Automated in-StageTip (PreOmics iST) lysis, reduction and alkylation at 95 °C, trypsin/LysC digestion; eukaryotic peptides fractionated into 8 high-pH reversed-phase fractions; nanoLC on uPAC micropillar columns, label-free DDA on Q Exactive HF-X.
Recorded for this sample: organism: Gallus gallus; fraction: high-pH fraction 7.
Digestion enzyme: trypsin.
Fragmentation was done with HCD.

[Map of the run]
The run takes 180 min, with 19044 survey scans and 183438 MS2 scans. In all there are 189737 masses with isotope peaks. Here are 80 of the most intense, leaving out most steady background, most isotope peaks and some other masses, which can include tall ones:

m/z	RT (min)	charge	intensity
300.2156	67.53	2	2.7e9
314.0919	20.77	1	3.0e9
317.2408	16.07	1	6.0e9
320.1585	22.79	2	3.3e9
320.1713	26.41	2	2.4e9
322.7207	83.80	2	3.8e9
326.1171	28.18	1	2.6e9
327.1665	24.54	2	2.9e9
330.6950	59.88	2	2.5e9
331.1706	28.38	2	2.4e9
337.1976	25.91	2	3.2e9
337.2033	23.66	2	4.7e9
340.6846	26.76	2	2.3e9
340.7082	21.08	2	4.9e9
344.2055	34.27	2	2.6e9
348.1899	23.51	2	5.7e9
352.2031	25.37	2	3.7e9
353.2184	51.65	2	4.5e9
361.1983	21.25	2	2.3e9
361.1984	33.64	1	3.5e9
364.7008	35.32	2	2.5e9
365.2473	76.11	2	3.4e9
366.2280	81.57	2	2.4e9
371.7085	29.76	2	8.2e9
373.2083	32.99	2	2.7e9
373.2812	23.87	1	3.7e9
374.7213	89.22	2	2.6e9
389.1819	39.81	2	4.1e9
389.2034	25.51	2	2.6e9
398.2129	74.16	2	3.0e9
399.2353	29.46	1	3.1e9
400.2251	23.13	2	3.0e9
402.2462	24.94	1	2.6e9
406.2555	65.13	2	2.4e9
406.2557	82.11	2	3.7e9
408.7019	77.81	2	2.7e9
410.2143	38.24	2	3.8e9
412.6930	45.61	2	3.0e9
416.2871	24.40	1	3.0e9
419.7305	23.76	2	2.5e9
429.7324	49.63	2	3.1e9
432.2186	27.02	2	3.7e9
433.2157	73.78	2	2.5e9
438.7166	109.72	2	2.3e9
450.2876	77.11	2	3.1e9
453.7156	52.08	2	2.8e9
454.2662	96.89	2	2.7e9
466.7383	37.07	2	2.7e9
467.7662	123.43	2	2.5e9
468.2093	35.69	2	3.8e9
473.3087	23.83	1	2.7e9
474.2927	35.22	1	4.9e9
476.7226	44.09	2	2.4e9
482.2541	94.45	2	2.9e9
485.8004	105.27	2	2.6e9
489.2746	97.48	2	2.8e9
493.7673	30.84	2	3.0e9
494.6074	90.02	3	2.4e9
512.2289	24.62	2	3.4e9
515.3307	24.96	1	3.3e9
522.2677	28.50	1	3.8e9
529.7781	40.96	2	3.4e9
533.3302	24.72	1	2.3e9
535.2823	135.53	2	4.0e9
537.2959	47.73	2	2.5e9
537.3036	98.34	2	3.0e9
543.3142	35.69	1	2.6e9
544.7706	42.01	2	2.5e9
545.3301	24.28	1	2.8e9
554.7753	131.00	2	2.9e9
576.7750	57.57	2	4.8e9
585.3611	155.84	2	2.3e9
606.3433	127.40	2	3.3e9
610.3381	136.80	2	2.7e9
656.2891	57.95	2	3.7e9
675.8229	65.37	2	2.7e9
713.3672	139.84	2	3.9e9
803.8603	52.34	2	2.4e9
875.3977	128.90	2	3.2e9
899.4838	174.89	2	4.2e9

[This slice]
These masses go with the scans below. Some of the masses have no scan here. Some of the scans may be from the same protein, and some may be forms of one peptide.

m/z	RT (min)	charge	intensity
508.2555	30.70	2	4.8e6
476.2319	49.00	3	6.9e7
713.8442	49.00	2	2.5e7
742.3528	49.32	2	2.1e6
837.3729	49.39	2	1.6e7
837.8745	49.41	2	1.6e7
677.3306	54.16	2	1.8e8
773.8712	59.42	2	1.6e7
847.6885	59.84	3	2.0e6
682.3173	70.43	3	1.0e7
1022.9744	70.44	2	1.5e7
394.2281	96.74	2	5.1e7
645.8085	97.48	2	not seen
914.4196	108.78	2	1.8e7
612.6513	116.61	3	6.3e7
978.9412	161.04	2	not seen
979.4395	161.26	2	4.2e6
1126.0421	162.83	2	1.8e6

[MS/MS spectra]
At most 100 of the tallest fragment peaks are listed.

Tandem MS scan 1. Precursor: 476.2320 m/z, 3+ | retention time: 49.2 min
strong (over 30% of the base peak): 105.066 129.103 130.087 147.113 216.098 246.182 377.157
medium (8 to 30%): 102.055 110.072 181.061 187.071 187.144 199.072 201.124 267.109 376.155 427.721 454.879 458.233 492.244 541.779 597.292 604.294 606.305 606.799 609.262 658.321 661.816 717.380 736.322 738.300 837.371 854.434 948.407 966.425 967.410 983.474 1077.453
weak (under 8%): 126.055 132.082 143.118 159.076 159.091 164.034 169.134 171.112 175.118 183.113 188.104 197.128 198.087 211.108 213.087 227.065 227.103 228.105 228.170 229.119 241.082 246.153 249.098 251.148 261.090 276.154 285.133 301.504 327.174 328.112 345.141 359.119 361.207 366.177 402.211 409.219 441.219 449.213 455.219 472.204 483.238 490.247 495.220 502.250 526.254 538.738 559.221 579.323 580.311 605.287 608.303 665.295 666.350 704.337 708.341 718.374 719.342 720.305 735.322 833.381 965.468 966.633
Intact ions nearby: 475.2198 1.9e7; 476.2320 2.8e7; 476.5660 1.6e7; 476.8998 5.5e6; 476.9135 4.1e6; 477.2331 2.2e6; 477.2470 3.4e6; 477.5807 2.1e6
Suggested sequence: SQEVEHLNEDVK (99%)
Interpreted peaks:
ion	m/z
E immonium	102.055
H immonium	110.072
y1-H2O	129.103
y1-NH3	130.087
y1	147.113
a2	188.104
b2-H2O	198.087
b2-NH3	199.072
internal-EV-CO	201.124
internal-EV-H2O	211.108
b2	216.098
y2-H2O	228.170
internal-EV	229.119
y2	246.182
internal-EH-H2O	249.098
internal-EH	267.109
b3-NH3	328.112
b3	345.141
internal-NED	359.119
y3	361.207
internal-VEH	366.177
y7++	427.721
internal-LNED	472.204
y8-H2O++	483.238
y4	490.247
y8++	492.244
internal-EVEH	495.220
y9++	541.779
y10-H2O++	597.292
y5	604.294
y10++	606.305
y11-NH3++	661.816
y6	717.380
y7	854.434
y8-H2O	965.468
y8	983.474

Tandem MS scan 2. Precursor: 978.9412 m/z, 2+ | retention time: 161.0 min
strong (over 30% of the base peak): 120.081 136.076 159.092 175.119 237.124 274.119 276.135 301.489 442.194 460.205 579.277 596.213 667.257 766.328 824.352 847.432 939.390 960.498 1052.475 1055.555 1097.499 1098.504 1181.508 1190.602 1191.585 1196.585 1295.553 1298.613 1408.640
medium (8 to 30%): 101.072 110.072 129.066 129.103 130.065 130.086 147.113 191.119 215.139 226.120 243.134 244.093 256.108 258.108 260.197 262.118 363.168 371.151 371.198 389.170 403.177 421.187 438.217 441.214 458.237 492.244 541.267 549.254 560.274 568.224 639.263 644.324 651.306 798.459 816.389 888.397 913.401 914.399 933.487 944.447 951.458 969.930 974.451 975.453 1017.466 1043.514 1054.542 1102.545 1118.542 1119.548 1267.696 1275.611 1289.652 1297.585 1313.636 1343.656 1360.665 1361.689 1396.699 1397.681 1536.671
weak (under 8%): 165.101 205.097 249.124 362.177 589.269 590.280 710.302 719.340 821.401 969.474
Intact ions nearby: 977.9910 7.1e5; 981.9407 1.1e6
Suggested sequence: WSFQLNELDNMSSTER (99%)
Interpreted peaks:
ion	m/z
Q immonium	101.072
F immonium	120.081
W immonium	159.092
y1	175.119
b2-H2O	256.108
b2	274.119
internal-SFQ	363.168
b3-H2O	403.177
b3	421.187
y4	492.244
b4	549.254
y5	579.277
y11-H2O++	639.263
b5-H2O	644.324
y6	710.302
y7	824.352
b7-NH3	888.397
y8	939.390
precursor-H2O++	969.930
y9	1052.475
y10	1181.508
y11	1295.553
y12	1408.640
y13	1536.671

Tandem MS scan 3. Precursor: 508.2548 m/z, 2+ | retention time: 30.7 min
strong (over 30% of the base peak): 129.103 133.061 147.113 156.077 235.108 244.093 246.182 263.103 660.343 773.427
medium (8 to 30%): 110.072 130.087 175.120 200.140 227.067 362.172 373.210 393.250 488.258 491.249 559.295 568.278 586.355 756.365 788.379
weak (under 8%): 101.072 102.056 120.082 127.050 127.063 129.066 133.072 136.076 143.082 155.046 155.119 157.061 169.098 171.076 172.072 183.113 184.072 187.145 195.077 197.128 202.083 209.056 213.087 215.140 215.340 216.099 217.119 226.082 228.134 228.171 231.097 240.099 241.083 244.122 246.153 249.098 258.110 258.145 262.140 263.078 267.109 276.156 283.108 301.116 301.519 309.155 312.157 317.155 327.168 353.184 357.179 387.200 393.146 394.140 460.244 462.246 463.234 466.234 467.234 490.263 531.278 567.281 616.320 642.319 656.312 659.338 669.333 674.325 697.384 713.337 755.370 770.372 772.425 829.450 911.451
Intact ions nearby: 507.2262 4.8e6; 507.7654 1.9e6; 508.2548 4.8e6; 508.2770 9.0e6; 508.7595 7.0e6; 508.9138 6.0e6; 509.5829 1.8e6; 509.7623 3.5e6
Suggested sequence: NLEQASPEK (99%)
Interpreted peaks:
ion	m/z
Q immonium	101.072
E immonium	102.056
y1-H2O	129.103
y1-NH3	130.087
y1	147.113
a2	200.140
b2	228.134
y2-H2O	258.145
y2	276.156
b3	357.179
y3	373.210
y4	460.244
y5	531.278
y6	659.338
y7-H2O	770.372
y7	788.379

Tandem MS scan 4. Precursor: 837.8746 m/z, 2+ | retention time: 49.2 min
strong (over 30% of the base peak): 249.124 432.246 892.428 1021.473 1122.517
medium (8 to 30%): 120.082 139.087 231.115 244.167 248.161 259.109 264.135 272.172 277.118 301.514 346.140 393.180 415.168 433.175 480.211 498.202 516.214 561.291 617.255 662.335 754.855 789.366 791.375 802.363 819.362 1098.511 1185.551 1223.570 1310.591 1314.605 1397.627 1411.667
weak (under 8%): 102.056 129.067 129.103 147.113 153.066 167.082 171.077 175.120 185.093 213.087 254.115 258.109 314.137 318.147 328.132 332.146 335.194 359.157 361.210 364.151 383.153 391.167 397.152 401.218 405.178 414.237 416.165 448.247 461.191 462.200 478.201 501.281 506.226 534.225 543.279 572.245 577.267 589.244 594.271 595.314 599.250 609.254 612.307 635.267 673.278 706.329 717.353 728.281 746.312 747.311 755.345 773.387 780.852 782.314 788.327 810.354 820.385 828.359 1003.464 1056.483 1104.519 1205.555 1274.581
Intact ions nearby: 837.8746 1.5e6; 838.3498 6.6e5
Suggested sequence: EFSSTTETETEPSTK isolated at M+1 (99%)
Interpreted peaks:
ion	m/z
a1	102.056
F immonium	120.082
y1-H2O	129.103
y1	147.113
internal-PS-H2O	167.082
internal-PS	185.093
y2	248.161
a2	249.124
b2-H2O	259.109
b2	277.118
internal-EPS	314.137
internal-TTE	332.146
y3	335.194
b3-H2O	346.140
b3	364.151
y4-H2O	414.237
y4	432.246
b4-H2O	433.175
internal-TETE	461.191
b5-H2O	534.225
y5-H2O	543.279
y5	561.291
b6-H2O	635.267
y6	662.335
b7	782.314
y7	791.375
precursor-H2O++	828.359
y8	892.428
y9-H2O	1003.464
y9	1021.473
y10-H2O	1104.519
y10	1122.517
y11-H2O	1205.555
y11	1223.570
y12	1310.591
y13	1397.627

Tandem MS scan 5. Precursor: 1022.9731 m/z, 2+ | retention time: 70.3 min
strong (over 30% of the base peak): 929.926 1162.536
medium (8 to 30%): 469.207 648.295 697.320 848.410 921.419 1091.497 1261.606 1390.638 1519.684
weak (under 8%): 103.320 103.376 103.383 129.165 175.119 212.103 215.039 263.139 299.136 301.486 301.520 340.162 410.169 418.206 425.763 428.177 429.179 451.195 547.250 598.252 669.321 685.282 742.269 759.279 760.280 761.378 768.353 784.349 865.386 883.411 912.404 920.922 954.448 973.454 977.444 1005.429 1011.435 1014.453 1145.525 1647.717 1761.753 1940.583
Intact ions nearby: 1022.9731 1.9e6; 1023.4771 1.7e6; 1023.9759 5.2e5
Suggested sequence: VSPGGQEEVANESLTENER (99%)
Interpreted peaks:
ion	m/z
y1	175.119
internal-PGG	212.103
internal-SPGG	299.136
internal-PGGQ	340.162
y3	418.206
internal-PGGQE	469.207
y4	547.250
y5	648.295
y6	761.378
b8	784.349
y7	848.410
b9	883.411
y17-H2O++	920.922
y17-NH3++	921.419
y17++	929.926
b10	954.448
y18++	973.454
y8	977.444
precursor-NH3++	1014.453
y9	1091.497
y10-NH3	1145.525
y10	1162.536
y11	1261.606
y12	1390.638
y13	1519.684

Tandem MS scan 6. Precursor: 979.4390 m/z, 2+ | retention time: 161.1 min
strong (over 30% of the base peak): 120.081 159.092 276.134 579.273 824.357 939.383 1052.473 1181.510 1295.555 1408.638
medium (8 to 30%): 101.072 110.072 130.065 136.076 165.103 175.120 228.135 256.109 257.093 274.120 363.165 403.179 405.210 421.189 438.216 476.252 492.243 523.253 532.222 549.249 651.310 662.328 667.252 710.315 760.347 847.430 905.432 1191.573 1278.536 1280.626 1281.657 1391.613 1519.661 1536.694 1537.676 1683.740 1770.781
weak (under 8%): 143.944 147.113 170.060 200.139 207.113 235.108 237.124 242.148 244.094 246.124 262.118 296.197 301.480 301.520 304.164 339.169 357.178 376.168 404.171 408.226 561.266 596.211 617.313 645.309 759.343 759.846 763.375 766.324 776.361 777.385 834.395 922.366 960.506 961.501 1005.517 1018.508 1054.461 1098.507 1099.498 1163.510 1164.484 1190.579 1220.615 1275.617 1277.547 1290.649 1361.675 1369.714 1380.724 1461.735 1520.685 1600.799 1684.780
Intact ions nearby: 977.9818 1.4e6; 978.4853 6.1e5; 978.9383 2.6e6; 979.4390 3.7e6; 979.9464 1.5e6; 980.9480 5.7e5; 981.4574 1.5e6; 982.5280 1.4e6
Suggested sequence: WSFQLNELDNMSSTER isolated at M+1 (99%)
Interpreted peaks:
ion	m/z
Q immonium	101.072
F immonium	120.081
W immonium	159.092
y1	175.120
internal-LN-CO	200.139
internal-SF-CO	207.113
internal-LN	228.135
internal-SF	235.108
internal-QL	242.148
internal-NE	244.094
a2	246.124
b2-H2O	256.109
b2	274.120
internal-FQ	276.134
y2	304.164
internal-LNE-H2O	339.169
internal-LNE	357.178
internal-SFQ	363.165
b3-H2O	403.179
y3	405.210
b3	421.189
internal-SFQL	476.252
y4	492.243
b4-NH3	532.222
b4	549.249
y5-H2O	561.266
y5	579.273
b5-NH3	645.309
b5	662.328
y6	710.315
b6-NH3	759.343
y13-H2O++	759.846
y13-NH3++	760.347
b6	776.361
y7	824.357
b7	905.432
y8-NH3	922.366
y8	939.383
b8	1018.508
y9	1052.473
y10-H2O	1163.510
y10-NH3	1164.484
y10	1181.510
y11-H2O	1277.547
y11-NH3	1278.536
y11	1295.555
y12-NH3	1391.613
y12	1408.638
y13-NH3	1519.661
y13	1536.694
y14	1683.740
y15	1770.781

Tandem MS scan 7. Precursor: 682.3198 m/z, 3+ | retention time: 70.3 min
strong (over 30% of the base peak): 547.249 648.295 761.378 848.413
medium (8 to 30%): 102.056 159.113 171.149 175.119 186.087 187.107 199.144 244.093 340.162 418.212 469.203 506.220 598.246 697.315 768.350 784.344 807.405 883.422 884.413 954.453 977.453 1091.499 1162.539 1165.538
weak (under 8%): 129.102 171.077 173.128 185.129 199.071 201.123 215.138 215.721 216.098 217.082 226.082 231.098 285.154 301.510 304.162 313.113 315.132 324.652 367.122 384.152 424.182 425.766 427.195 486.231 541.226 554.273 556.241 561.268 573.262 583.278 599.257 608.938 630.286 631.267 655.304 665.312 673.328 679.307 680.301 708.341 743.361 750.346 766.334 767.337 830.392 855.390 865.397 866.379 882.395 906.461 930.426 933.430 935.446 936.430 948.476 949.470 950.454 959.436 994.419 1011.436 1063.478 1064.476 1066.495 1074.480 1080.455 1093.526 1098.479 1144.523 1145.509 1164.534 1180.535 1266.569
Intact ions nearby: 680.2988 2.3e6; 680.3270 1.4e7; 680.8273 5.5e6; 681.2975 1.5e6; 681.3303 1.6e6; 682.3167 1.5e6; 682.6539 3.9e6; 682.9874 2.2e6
Same neutral mass as scan 5, in a different charge state and at about the same time. The peaks in common include that scan's y1, y4, y5, y6, y7, y8, y9 and y10.
Suggested sequence: VSPGGQEEVANESLTENER (99%)
Interpreted peaks:
ion	m/z
E immonium	102.056
a2	159.113
internal-SL-CO	173.128
y1	175.119
internal-GQ	186.087
b2	187.107
internal-ES-H2O	199.071
internal-SL	201.123
internal-LT	215.138
internal-NE-CO	216.098
internal-ES	217.082
internal-NE-H2O	226.082
internal-TE	231.098
internal-NE	244.093
internal-VAN	285.154
y2	304.162
internal-GQE	315.132
y5++	324.652
internal-PGGQ	340.162
internal-PGGQE	469.203
y4	547.249
y10-NH3++	573.262
internal-PGGQEE	598.246
y5-H2O	630.286
y5-NH3	631.267
y5	648.295
b7	655.304
y6-H2O	743.361
y6	761.378
b8-H2O	766.334
b8	784.344
y7-H2O	830.392
y7	848.413
b9-H2O	865.397
b9	883.422
b10	954.453
y8-H2O	959.436
y8	977.453
y9-NH3	1074.480
y9	1091.499
y10-H2O	1144.523
y10-NH3	1145.509
y10	1162.539
b13-H2O	1266.569

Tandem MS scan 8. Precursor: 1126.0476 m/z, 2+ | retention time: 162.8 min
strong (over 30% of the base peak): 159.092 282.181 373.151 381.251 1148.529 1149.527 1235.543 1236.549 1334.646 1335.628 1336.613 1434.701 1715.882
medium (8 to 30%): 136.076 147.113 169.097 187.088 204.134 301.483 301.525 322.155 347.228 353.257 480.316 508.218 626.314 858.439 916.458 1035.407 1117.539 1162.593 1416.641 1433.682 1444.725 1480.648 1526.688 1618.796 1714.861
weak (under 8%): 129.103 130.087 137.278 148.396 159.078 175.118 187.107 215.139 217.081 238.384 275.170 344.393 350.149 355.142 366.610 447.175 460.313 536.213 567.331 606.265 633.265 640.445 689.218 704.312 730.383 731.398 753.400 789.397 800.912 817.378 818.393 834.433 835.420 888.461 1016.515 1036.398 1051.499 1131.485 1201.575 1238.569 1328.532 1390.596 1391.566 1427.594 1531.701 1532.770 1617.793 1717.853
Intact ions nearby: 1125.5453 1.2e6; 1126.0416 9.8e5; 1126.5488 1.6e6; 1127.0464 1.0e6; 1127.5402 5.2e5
Suggested sequence: ADWYPALVVSPSC[+57.0215]NDDITVK isolated at M+1 (99%)
Interpreted peaks:
ion	m/z
y1-H2O	129.103
y1-NH3	130.087
Y immonium	136.076
y1	147.113
a2	159.078
W immonium	159.092
internal-PAL	282.181
y3	347.228
b3-H2O	355.142
b3	373.151
internal-PALV	381.251
y4	460.313
internal-PALVV	480.316
a4	508.218
b4	536.213
b5	633.265
internal-PSC[+57.0215]NDD	689.218
b6	704.312
y15-NH3++	800.912
b7	817.378
a8	888.461
b8	916.458
y10-NH3	1131.485
y10	1148.529
y10 isotope	1149.527
y11	1235.543
y11 isotope	1236.549
y12	1334.646
y13-NH3	1416.641
y13	1433.682
y15	1617.793
y15 isotope	1618.796
y16	1714.861

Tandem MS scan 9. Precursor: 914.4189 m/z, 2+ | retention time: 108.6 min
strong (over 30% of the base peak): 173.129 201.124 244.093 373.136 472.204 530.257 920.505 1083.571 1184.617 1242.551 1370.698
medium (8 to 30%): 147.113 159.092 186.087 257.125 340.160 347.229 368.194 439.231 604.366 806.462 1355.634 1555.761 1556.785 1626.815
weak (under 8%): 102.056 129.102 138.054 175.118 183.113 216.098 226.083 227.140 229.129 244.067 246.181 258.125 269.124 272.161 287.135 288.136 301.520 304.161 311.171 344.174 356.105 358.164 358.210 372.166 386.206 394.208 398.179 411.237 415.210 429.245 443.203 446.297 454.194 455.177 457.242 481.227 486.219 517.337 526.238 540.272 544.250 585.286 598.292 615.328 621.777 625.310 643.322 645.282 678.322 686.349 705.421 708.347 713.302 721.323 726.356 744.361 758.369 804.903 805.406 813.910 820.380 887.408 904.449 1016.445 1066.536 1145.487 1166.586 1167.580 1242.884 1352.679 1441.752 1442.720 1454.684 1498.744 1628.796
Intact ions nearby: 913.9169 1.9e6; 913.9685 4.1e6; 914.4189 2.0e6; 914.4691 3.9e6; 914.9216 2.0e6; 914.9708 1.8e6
Suggested sequence: NEEVLPEEELDPEER isolated at M+1 (99%)
Interpreted peaks:
ion	m/z
E immonium	102.056
y1	175.118
a2	216.098
b2-H2O	226.083
b2	244.093
y2-NH3	287.135
y2	304.161
b3-NH3	356.105
internal-EEV	358.164
b3	373.136
b4-H2O	454.194
b4-NH3	455.177
b4	472.204
y4	530.257
b5	585.286
y10++	621.777
y5	645.282
y11++	678.322
internal-PEEELD	713.302
y6	758.369
y7	887.408
y8	1016.445
y9	1145.487
y10	1242.551
y11	1355.634
y12	1454.684

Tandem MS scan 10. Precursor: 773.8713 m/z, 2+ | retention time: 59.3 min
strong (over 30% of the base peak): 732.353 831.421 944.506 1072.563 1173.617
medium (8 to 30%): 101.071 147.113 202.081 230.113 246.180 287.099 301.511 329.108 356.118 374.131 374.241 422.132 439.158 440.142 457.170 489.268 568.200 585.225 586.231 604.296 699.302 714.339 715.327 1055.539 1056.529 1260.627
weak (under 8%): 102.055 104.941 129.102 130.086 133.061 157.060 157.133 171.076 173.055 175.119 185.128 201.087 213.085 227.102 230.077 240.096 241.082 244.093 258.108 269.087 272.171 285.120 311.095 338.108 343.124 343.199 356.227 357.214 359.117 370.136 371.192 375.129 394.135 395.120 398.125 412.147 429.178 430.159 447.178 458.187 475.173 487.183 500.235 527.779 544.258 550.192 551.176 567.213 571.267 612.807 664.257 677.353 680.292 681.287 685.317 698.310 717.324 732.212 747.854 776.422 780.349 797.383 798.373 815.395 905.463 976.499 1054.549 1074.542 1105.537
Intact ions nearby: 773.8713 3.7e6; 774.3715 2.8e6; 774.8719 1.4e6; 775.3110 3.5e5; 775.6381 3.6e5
Suggested sequence: GDNSTQLVQDDQVK (99%)
Interpreted peaks:
ion	m/z
Q immonium	101.071
y1-H2O	129.102
y1-NH3	130.086
y1	147.113
b2	173.055
internal-NS	202.081
internal-DN	230.077
internal-TQ	230.113
internal-QD	244.093
y2	246.180
b3-H2O	269.087
b3	287.099
internal-TQL	343.199
b4-H2O	356.118
y3-H2O	356.227
y3-NH3	357.214
b4	374.131
y3	374.241
b5-H2O	457.170
internal-VQDD	458.187
b5	475.173
y4	489.268
y9-H2O++	527.779
b6-H2O	585.225
y5	604.296
b7-H2O	698.310
b7-NH3	699.302
y6-H2O	714.339
y6-NH3	715.327
y6	732.353
b8-H2O	797.383
b8-NH3	798.373
b8	815.395
y7	831.421
y8	944.506
y9-H2O	1054.549
y9-NH3	1055.539
y9	1072.563
y10	1173.617

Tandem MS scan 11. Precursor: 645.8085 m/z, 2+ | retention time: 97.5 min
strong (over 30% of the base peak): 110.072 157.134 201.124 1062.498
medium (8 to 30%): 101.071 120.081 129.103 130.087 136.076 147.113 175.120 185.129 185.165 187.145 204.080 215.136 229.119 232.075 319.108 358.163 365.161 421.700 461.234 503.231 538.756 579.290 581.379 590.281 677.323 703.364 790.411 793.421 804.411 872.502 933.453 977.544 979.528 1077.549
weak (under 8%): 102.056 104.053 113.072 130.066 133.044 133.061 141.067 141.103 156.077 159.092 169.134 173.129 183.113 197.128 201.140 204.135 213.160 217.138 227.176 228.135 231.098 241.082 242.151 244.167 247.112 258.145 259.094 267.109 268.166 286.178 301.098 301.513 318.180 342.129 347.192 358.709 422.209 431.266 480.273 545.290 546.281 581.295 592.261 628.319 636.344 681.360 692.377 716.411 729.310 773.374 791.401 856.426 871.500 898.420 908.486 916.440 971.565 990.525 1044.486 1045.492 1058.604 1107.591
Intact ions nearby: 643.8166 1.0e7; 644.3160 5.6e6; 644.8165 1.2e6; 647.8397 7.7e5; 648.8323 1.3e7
Suggested sequence: DIEETLENAEK (99%)
Interpreted peaks:
ion	m/z
E immonium	102.056
y1-H2O	129.103
y1-NH3	130.087
y1	147.113
a2	201.124
b2	229.119
y2-H2O	258.145
y3	347.192
b3	358.163
y4	461.234
y10-H2O++	579.290
y5	590.281
y6	703.364
y7	804.411
y8	933.453
y9-H2O	1044.486
y9	1062.498
Apparently also in the isolation window: C[+57.0215]ASVAQQLLNGK, charge 2, m/z 644.84; its peaks: y2 204.135, b2 232.075, y3 318.180, b3 319.108, y4 431.266, y8 871.500

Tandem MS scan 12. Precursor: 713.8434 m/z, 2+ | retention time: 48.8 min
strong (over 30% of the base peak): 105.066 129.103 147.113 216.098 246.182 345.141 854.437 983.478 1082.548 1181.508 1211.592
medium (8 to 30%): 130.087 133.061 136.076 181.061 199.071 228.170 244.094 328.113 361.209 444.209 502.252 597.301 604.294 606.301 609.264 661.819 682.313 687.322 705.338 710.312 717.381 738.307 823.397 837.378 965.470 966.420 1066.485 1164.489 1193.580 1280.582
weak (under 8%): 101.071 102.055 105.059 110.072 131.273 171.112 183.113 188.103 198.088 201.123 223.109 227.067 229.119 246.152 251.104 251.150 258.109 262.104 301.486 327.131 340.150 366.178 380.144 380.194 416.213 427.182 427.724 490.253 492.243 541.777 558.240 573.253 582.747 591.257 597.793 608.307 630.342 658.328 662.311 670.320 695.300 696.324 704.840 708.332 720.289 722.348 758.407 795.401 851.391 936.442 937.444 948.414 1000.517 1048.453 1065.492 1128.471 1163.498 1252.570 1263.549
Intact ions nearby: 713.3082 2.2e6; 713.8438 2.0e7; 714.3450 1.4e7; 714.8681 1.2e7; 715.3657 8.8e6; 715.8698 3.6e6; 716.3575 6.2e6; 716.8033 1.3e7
Same neutral mass as scan 1, at another charge and at about the same time. Recurring here: scan 1's y5, y6, y7, y7++, y8, y8++, y9++ and y10++.
Suggested sequence: SQEVEHLNEDVK (99%)
Interpreted peaks:
ion	m/z
Q immonium	101.071
E immonium	102.055
H immonium	110.072
y1-H2O	129.103
y1-NH3	130.087
y1	147.113
a2	188.103
b2-H2O	198.088
b2-NH3	199.071
internal-EV-CO	201.123
b2	216.098
y2-H2O	228.170
internal-EV	229.119
internal-NE	244.094
y2	246.182
internal-HL	251.150
internal-QE	258.109
b3-H2O	327.131
b3-NH3	328.113
b3	345.141
y3	361.209
internal-VEH	366.178
internal-EHL	380.194
a4	416.213
b4-NH3	427.182
y7++	427.724
b4	444.209
y4	490.253
y8++	492.243
y9++	541.777
b5	573.253
b10-NH3++	582.747
b10++	591.257
y10-H2O++	597.301
y10-NH3++	597.793
y5	604.294
y10++	606.301
y11-NH3++	661.819
a6	682.313
precursor-H2O++	704.840
precursor-NH3++	705.338
b6	710.312
y6	717.381
a7	795.401
b7	823.397
y7	854.437
b8	937.444
y8-H2O	965.470
y8	983.478
b9	1066.485
y9	1082.548
b10-H2O	1163.498
b10-NH3	1164.489
b10	1181.508
y10-H2O	1193.580
y10	1211.592
b11-NH3	1263.549
b11	1280.582

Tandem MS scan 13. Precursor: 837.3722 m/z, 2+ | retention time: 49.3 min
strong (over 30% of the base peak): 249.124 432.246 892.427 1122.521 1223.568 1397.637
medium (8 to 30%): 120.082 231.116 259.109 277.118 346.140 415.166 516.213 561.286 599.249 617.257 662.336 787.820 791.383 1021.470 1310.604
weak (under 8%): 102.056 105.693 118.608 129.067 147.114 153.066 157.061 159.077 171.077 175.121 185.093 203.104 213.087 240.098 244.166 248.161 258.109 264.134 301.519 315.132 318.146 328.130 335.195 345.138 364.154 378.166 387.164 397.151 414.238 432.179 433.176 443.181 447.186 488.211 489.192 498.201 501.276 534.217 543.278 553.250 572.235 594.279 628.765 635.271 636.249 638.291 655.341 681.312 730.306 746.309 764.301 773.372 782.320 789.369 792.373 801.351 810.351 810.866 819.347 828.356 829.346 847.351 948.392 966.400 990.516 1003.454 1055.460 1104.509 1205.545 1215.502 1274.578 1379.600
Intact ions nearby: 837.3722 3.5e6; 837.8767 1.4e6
Suggested sequence: EFSSTTETETEPSTK (99%)
Interpreted peaks:
ion	m/z
a1	102.056
F immonium	120.082
y1	147.114
internal-PS	185.093
internal-TT	203.104
y2	248.161
a2	249.124
b2-H2O	259.109
b2	277.118
y3	335.195
b3-H2O	346.140
b3	364.154
y4-H2O	414.238
y4	432.246
b4-H2O	433.176
b5-H2O	534.217
y5-H2O	543.278
y10-NH3++	553.250
y5	561.286
b6-H2O	635.271
y6	662.336
b7-H2O	764.301
y7-H2O	773.372
b7	782.320
y7	791.383
y8	892.427
y9-H2O	1003.454
y9	1021.470
y10-H2O	1104.509
y10	1122.521
y11-H2O	1205.545
y11	1223.568
y12	1310.604
y13-H2O	1379.600
y13	1397.637

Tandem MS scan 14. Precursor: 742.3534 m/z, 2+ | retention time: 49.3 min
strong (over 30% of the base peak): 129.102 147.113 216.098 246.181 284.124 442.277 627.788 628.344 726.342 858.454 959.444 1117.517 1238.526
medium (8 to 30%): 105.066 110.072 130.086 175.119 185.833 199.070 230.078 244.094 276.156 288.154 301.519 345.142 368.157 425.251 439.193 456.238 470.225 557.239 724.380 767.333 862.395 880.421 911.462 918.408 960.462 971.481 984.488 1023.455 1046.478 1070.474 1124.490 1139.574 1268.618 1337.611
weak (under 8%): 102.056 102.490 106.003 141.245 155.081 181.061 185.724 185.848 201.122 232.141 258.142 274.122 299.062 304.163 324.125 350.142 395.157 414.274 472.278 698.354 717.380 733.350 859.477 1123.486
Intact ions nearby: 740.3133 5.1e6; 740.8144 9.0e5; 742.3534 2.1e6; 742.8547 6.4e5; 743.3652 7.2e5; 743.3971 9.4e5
Compared with scan 1, this peptide measures about 57.02 Da heavier. The peaks in common include scan 1's b2, b3, y1, y2 and y6. Moved by the same mass, divided by the ion's charge: that scan's y7 to 911.462, y7++ to 456.238.
Suggested sequence: SQEVEH[+57.0215]LNEDVK (75%)
Interpreted peaks:
ion	m/z
E immonium	102.056
H immonium	110.072
y1-H2O	129.102
y1-NH3	130.086
y1	147.113
b2-NH3	199.070
b2	216.098
y2	246.181
b3	345.142
y7++	456.238
y6	717.380
precursor-H2O++	733.350
b6	767.333
b7	880.421
y7	911.462
y9	1139.574
b10	1238.526
y10	1268.618
b11	1337.611

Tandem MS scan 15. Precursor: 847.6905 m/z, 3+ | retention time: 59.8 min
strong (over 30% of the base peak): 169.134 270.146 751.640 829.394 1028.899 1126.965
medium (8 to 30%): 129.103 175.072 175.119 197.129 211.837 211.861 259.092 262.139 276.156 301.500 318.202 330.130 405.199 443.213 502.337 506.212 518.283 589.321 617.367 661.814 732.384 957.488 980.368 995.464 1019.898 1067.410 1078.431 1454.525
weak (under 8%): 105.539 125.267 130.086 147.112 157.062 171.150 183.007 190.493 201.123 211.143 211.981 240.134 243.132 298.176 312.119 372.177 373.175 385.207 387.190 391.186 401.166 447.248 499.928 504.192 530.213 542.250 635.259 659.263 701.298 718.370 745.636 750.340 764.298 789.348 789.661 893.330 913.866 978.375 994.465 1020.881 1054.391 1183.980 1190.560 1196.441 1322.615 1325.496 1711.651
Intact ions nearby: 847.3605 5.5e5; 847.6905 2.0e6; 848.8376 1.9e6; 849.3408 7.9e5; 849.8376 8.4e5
Suggested sequence: SSLPVTEDEKEEESSEEEDEDK isolated at M+1 (99%)
Interpreted peaks:
ion	m/z
y1-H2O	129.103
y1-NH3	130.086
y1	147.112
b2-H2O	157.062
internal-PV-CO	169.134
b2	175.072
internal-PV	197.129
internal-SL	201.123
internal-LP	211.143
internal-EE	259.092
y2	262.139
b3-H2O	270.146
internal-SLP	298.176
y3-H2O	373.175
b4	385.207
internal-EKE	387.190
y3	391.186
y4	506.212
internal-PVTED	542.250
y5	635.259
y19+++	751.640
y6	764.298
b8	829.394
y7	893.330
y15++	913.866
y16++	978.375
y8	980.368
y17-H2O++	1019.898
y17++	1028.899
y9	1067.410
y18++	1078.431
y19++	1126.965
y10	1196.441
y11	1325.496
y12	1454.525
y14	1711.651

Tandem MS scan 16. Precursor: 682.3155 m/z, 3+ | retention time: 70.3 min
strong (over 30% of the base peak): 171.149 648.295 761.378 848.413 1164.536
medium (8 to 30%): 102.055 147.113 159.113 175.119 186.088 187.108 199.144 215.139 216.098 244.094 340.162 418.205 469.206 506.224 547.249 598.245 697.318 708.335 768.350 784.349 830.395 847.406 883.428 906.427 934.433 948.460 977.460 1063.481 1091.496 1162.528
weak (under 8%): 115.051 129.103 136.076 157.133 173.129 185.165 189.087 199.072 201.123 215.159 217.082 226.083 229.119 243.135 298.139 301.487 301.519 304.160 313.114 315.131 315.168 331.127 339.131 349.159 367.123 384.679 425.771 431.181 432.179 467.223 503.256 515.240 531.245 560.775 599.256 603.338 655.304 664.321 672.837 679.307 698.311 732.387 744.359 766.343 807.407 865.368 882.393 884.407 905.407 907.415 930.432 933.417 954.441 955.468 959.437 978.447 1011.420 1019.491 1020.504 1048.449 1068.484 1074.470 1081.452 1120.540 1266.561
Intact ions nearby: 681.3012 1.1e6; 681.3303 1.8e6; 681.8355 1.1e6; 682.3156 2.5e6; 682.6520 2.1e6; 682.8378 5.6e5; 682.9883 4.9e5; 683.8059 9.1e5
The same neutral mass as scan 5, in a different charge state and at about the same time. Shared peaks include that scan's y3, y4, y5, y6, y7, y8, y9 and y10.
Suggested sequence: VSPGGQEEVANESLTENER (99%)
Interpreted peaks:
ion	m/z
E immonium	102.055
internal-GG	115.051
a2	159.113
internal-SL-CO	173.129
y1	175.119
internal-GQ	186.088
b2	187.108
internal-ES-CO	189.087
internal-ES-H2O	199.072
internal-SL	201.123
internal-LT	215.139
internal-NE-CO	216.098
internal-ES	217.082
internal-NE-H2O	226.083
internal-EV	229.119
internal-NE	244.094
y2	304.160
internal-NES-H2O	313.114
internal-GQE	315.131
internal-NES	331.127
internal-PGGQ	340.162
y3	418.205
internal-PGGQE	469.206
y4	547.249
internal-PGGQEE	598.245
y5	648.295
b7	655.304
y6-NH3	744.359
y6	761.378
b8-H2O	766.343
b8	784.349
y7-H2O	830.395
y7	848.413
b9	883.428
b10	954.441
y8-H2O	959.437
y8	977.460
b11	1068.484
y9-NH3	1074.470
y9	1091.496
y10	1162.528
b13-H2O	1266.561

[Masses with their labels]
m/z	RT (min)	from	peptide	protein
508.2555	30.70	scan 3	NLEQASPEK	ARID4A
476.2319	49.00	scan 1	SQEVEHLNEDVK	TPR
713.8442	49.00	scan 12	SQEVEHLNEDVK	TPR
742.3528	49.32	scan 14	SQEVEH[+57.0215]LNEDVK (uncertain)	TPR, if the peptide is right
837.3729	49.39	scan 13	EFSSTTETETEPSTK	ARID4A
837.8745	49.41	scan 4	EFSSTTETETEPSTK isolated at M+1	ARID4A
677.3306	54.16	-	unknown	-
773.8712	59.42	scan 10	GDNSTQLVQDDQVK	ARID4A
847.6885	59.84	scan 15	SSLPVTEDEKEEESSEEEDEDK isolated at M+1	ARID4A
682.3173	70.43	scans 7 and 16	VSPGGQEEVANESLTENER	ARID4A
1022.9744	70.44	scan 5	VSPGGQEEVANESLTENER	ARID4A
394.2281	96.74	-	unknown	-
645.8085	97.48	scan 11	DIEETLENAEK	ARID4A
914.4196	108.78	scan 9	NEEVLPEEELDPEER isolated at M+1	ARID4A
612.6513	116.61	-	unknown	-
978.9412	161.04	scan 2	WSFQLNELDNMSSTER	ARID4A
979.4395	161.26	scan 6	WSFQLNELDNMSSTER isolated at M+1	ARID4A
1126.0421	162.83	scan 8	ADWYPALVVSPSC[+57.0215]NDDITVK isolated at M+1	ARID4A

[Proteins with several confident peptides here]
- Scans 2, 3, 4, 5, 6, 7, 8, 9, 10, 11, 13, 15 and 16: 9 peptides of AT-rich interactive domain-containing protein 4A (ARID4A, A0A8V0Z0L9). These scans cover residues 44-57, 146-167, 188-207, 298-312, 501-511, 846-864, 874-888, 897-905 and 1209-1224 of its 1296 residues.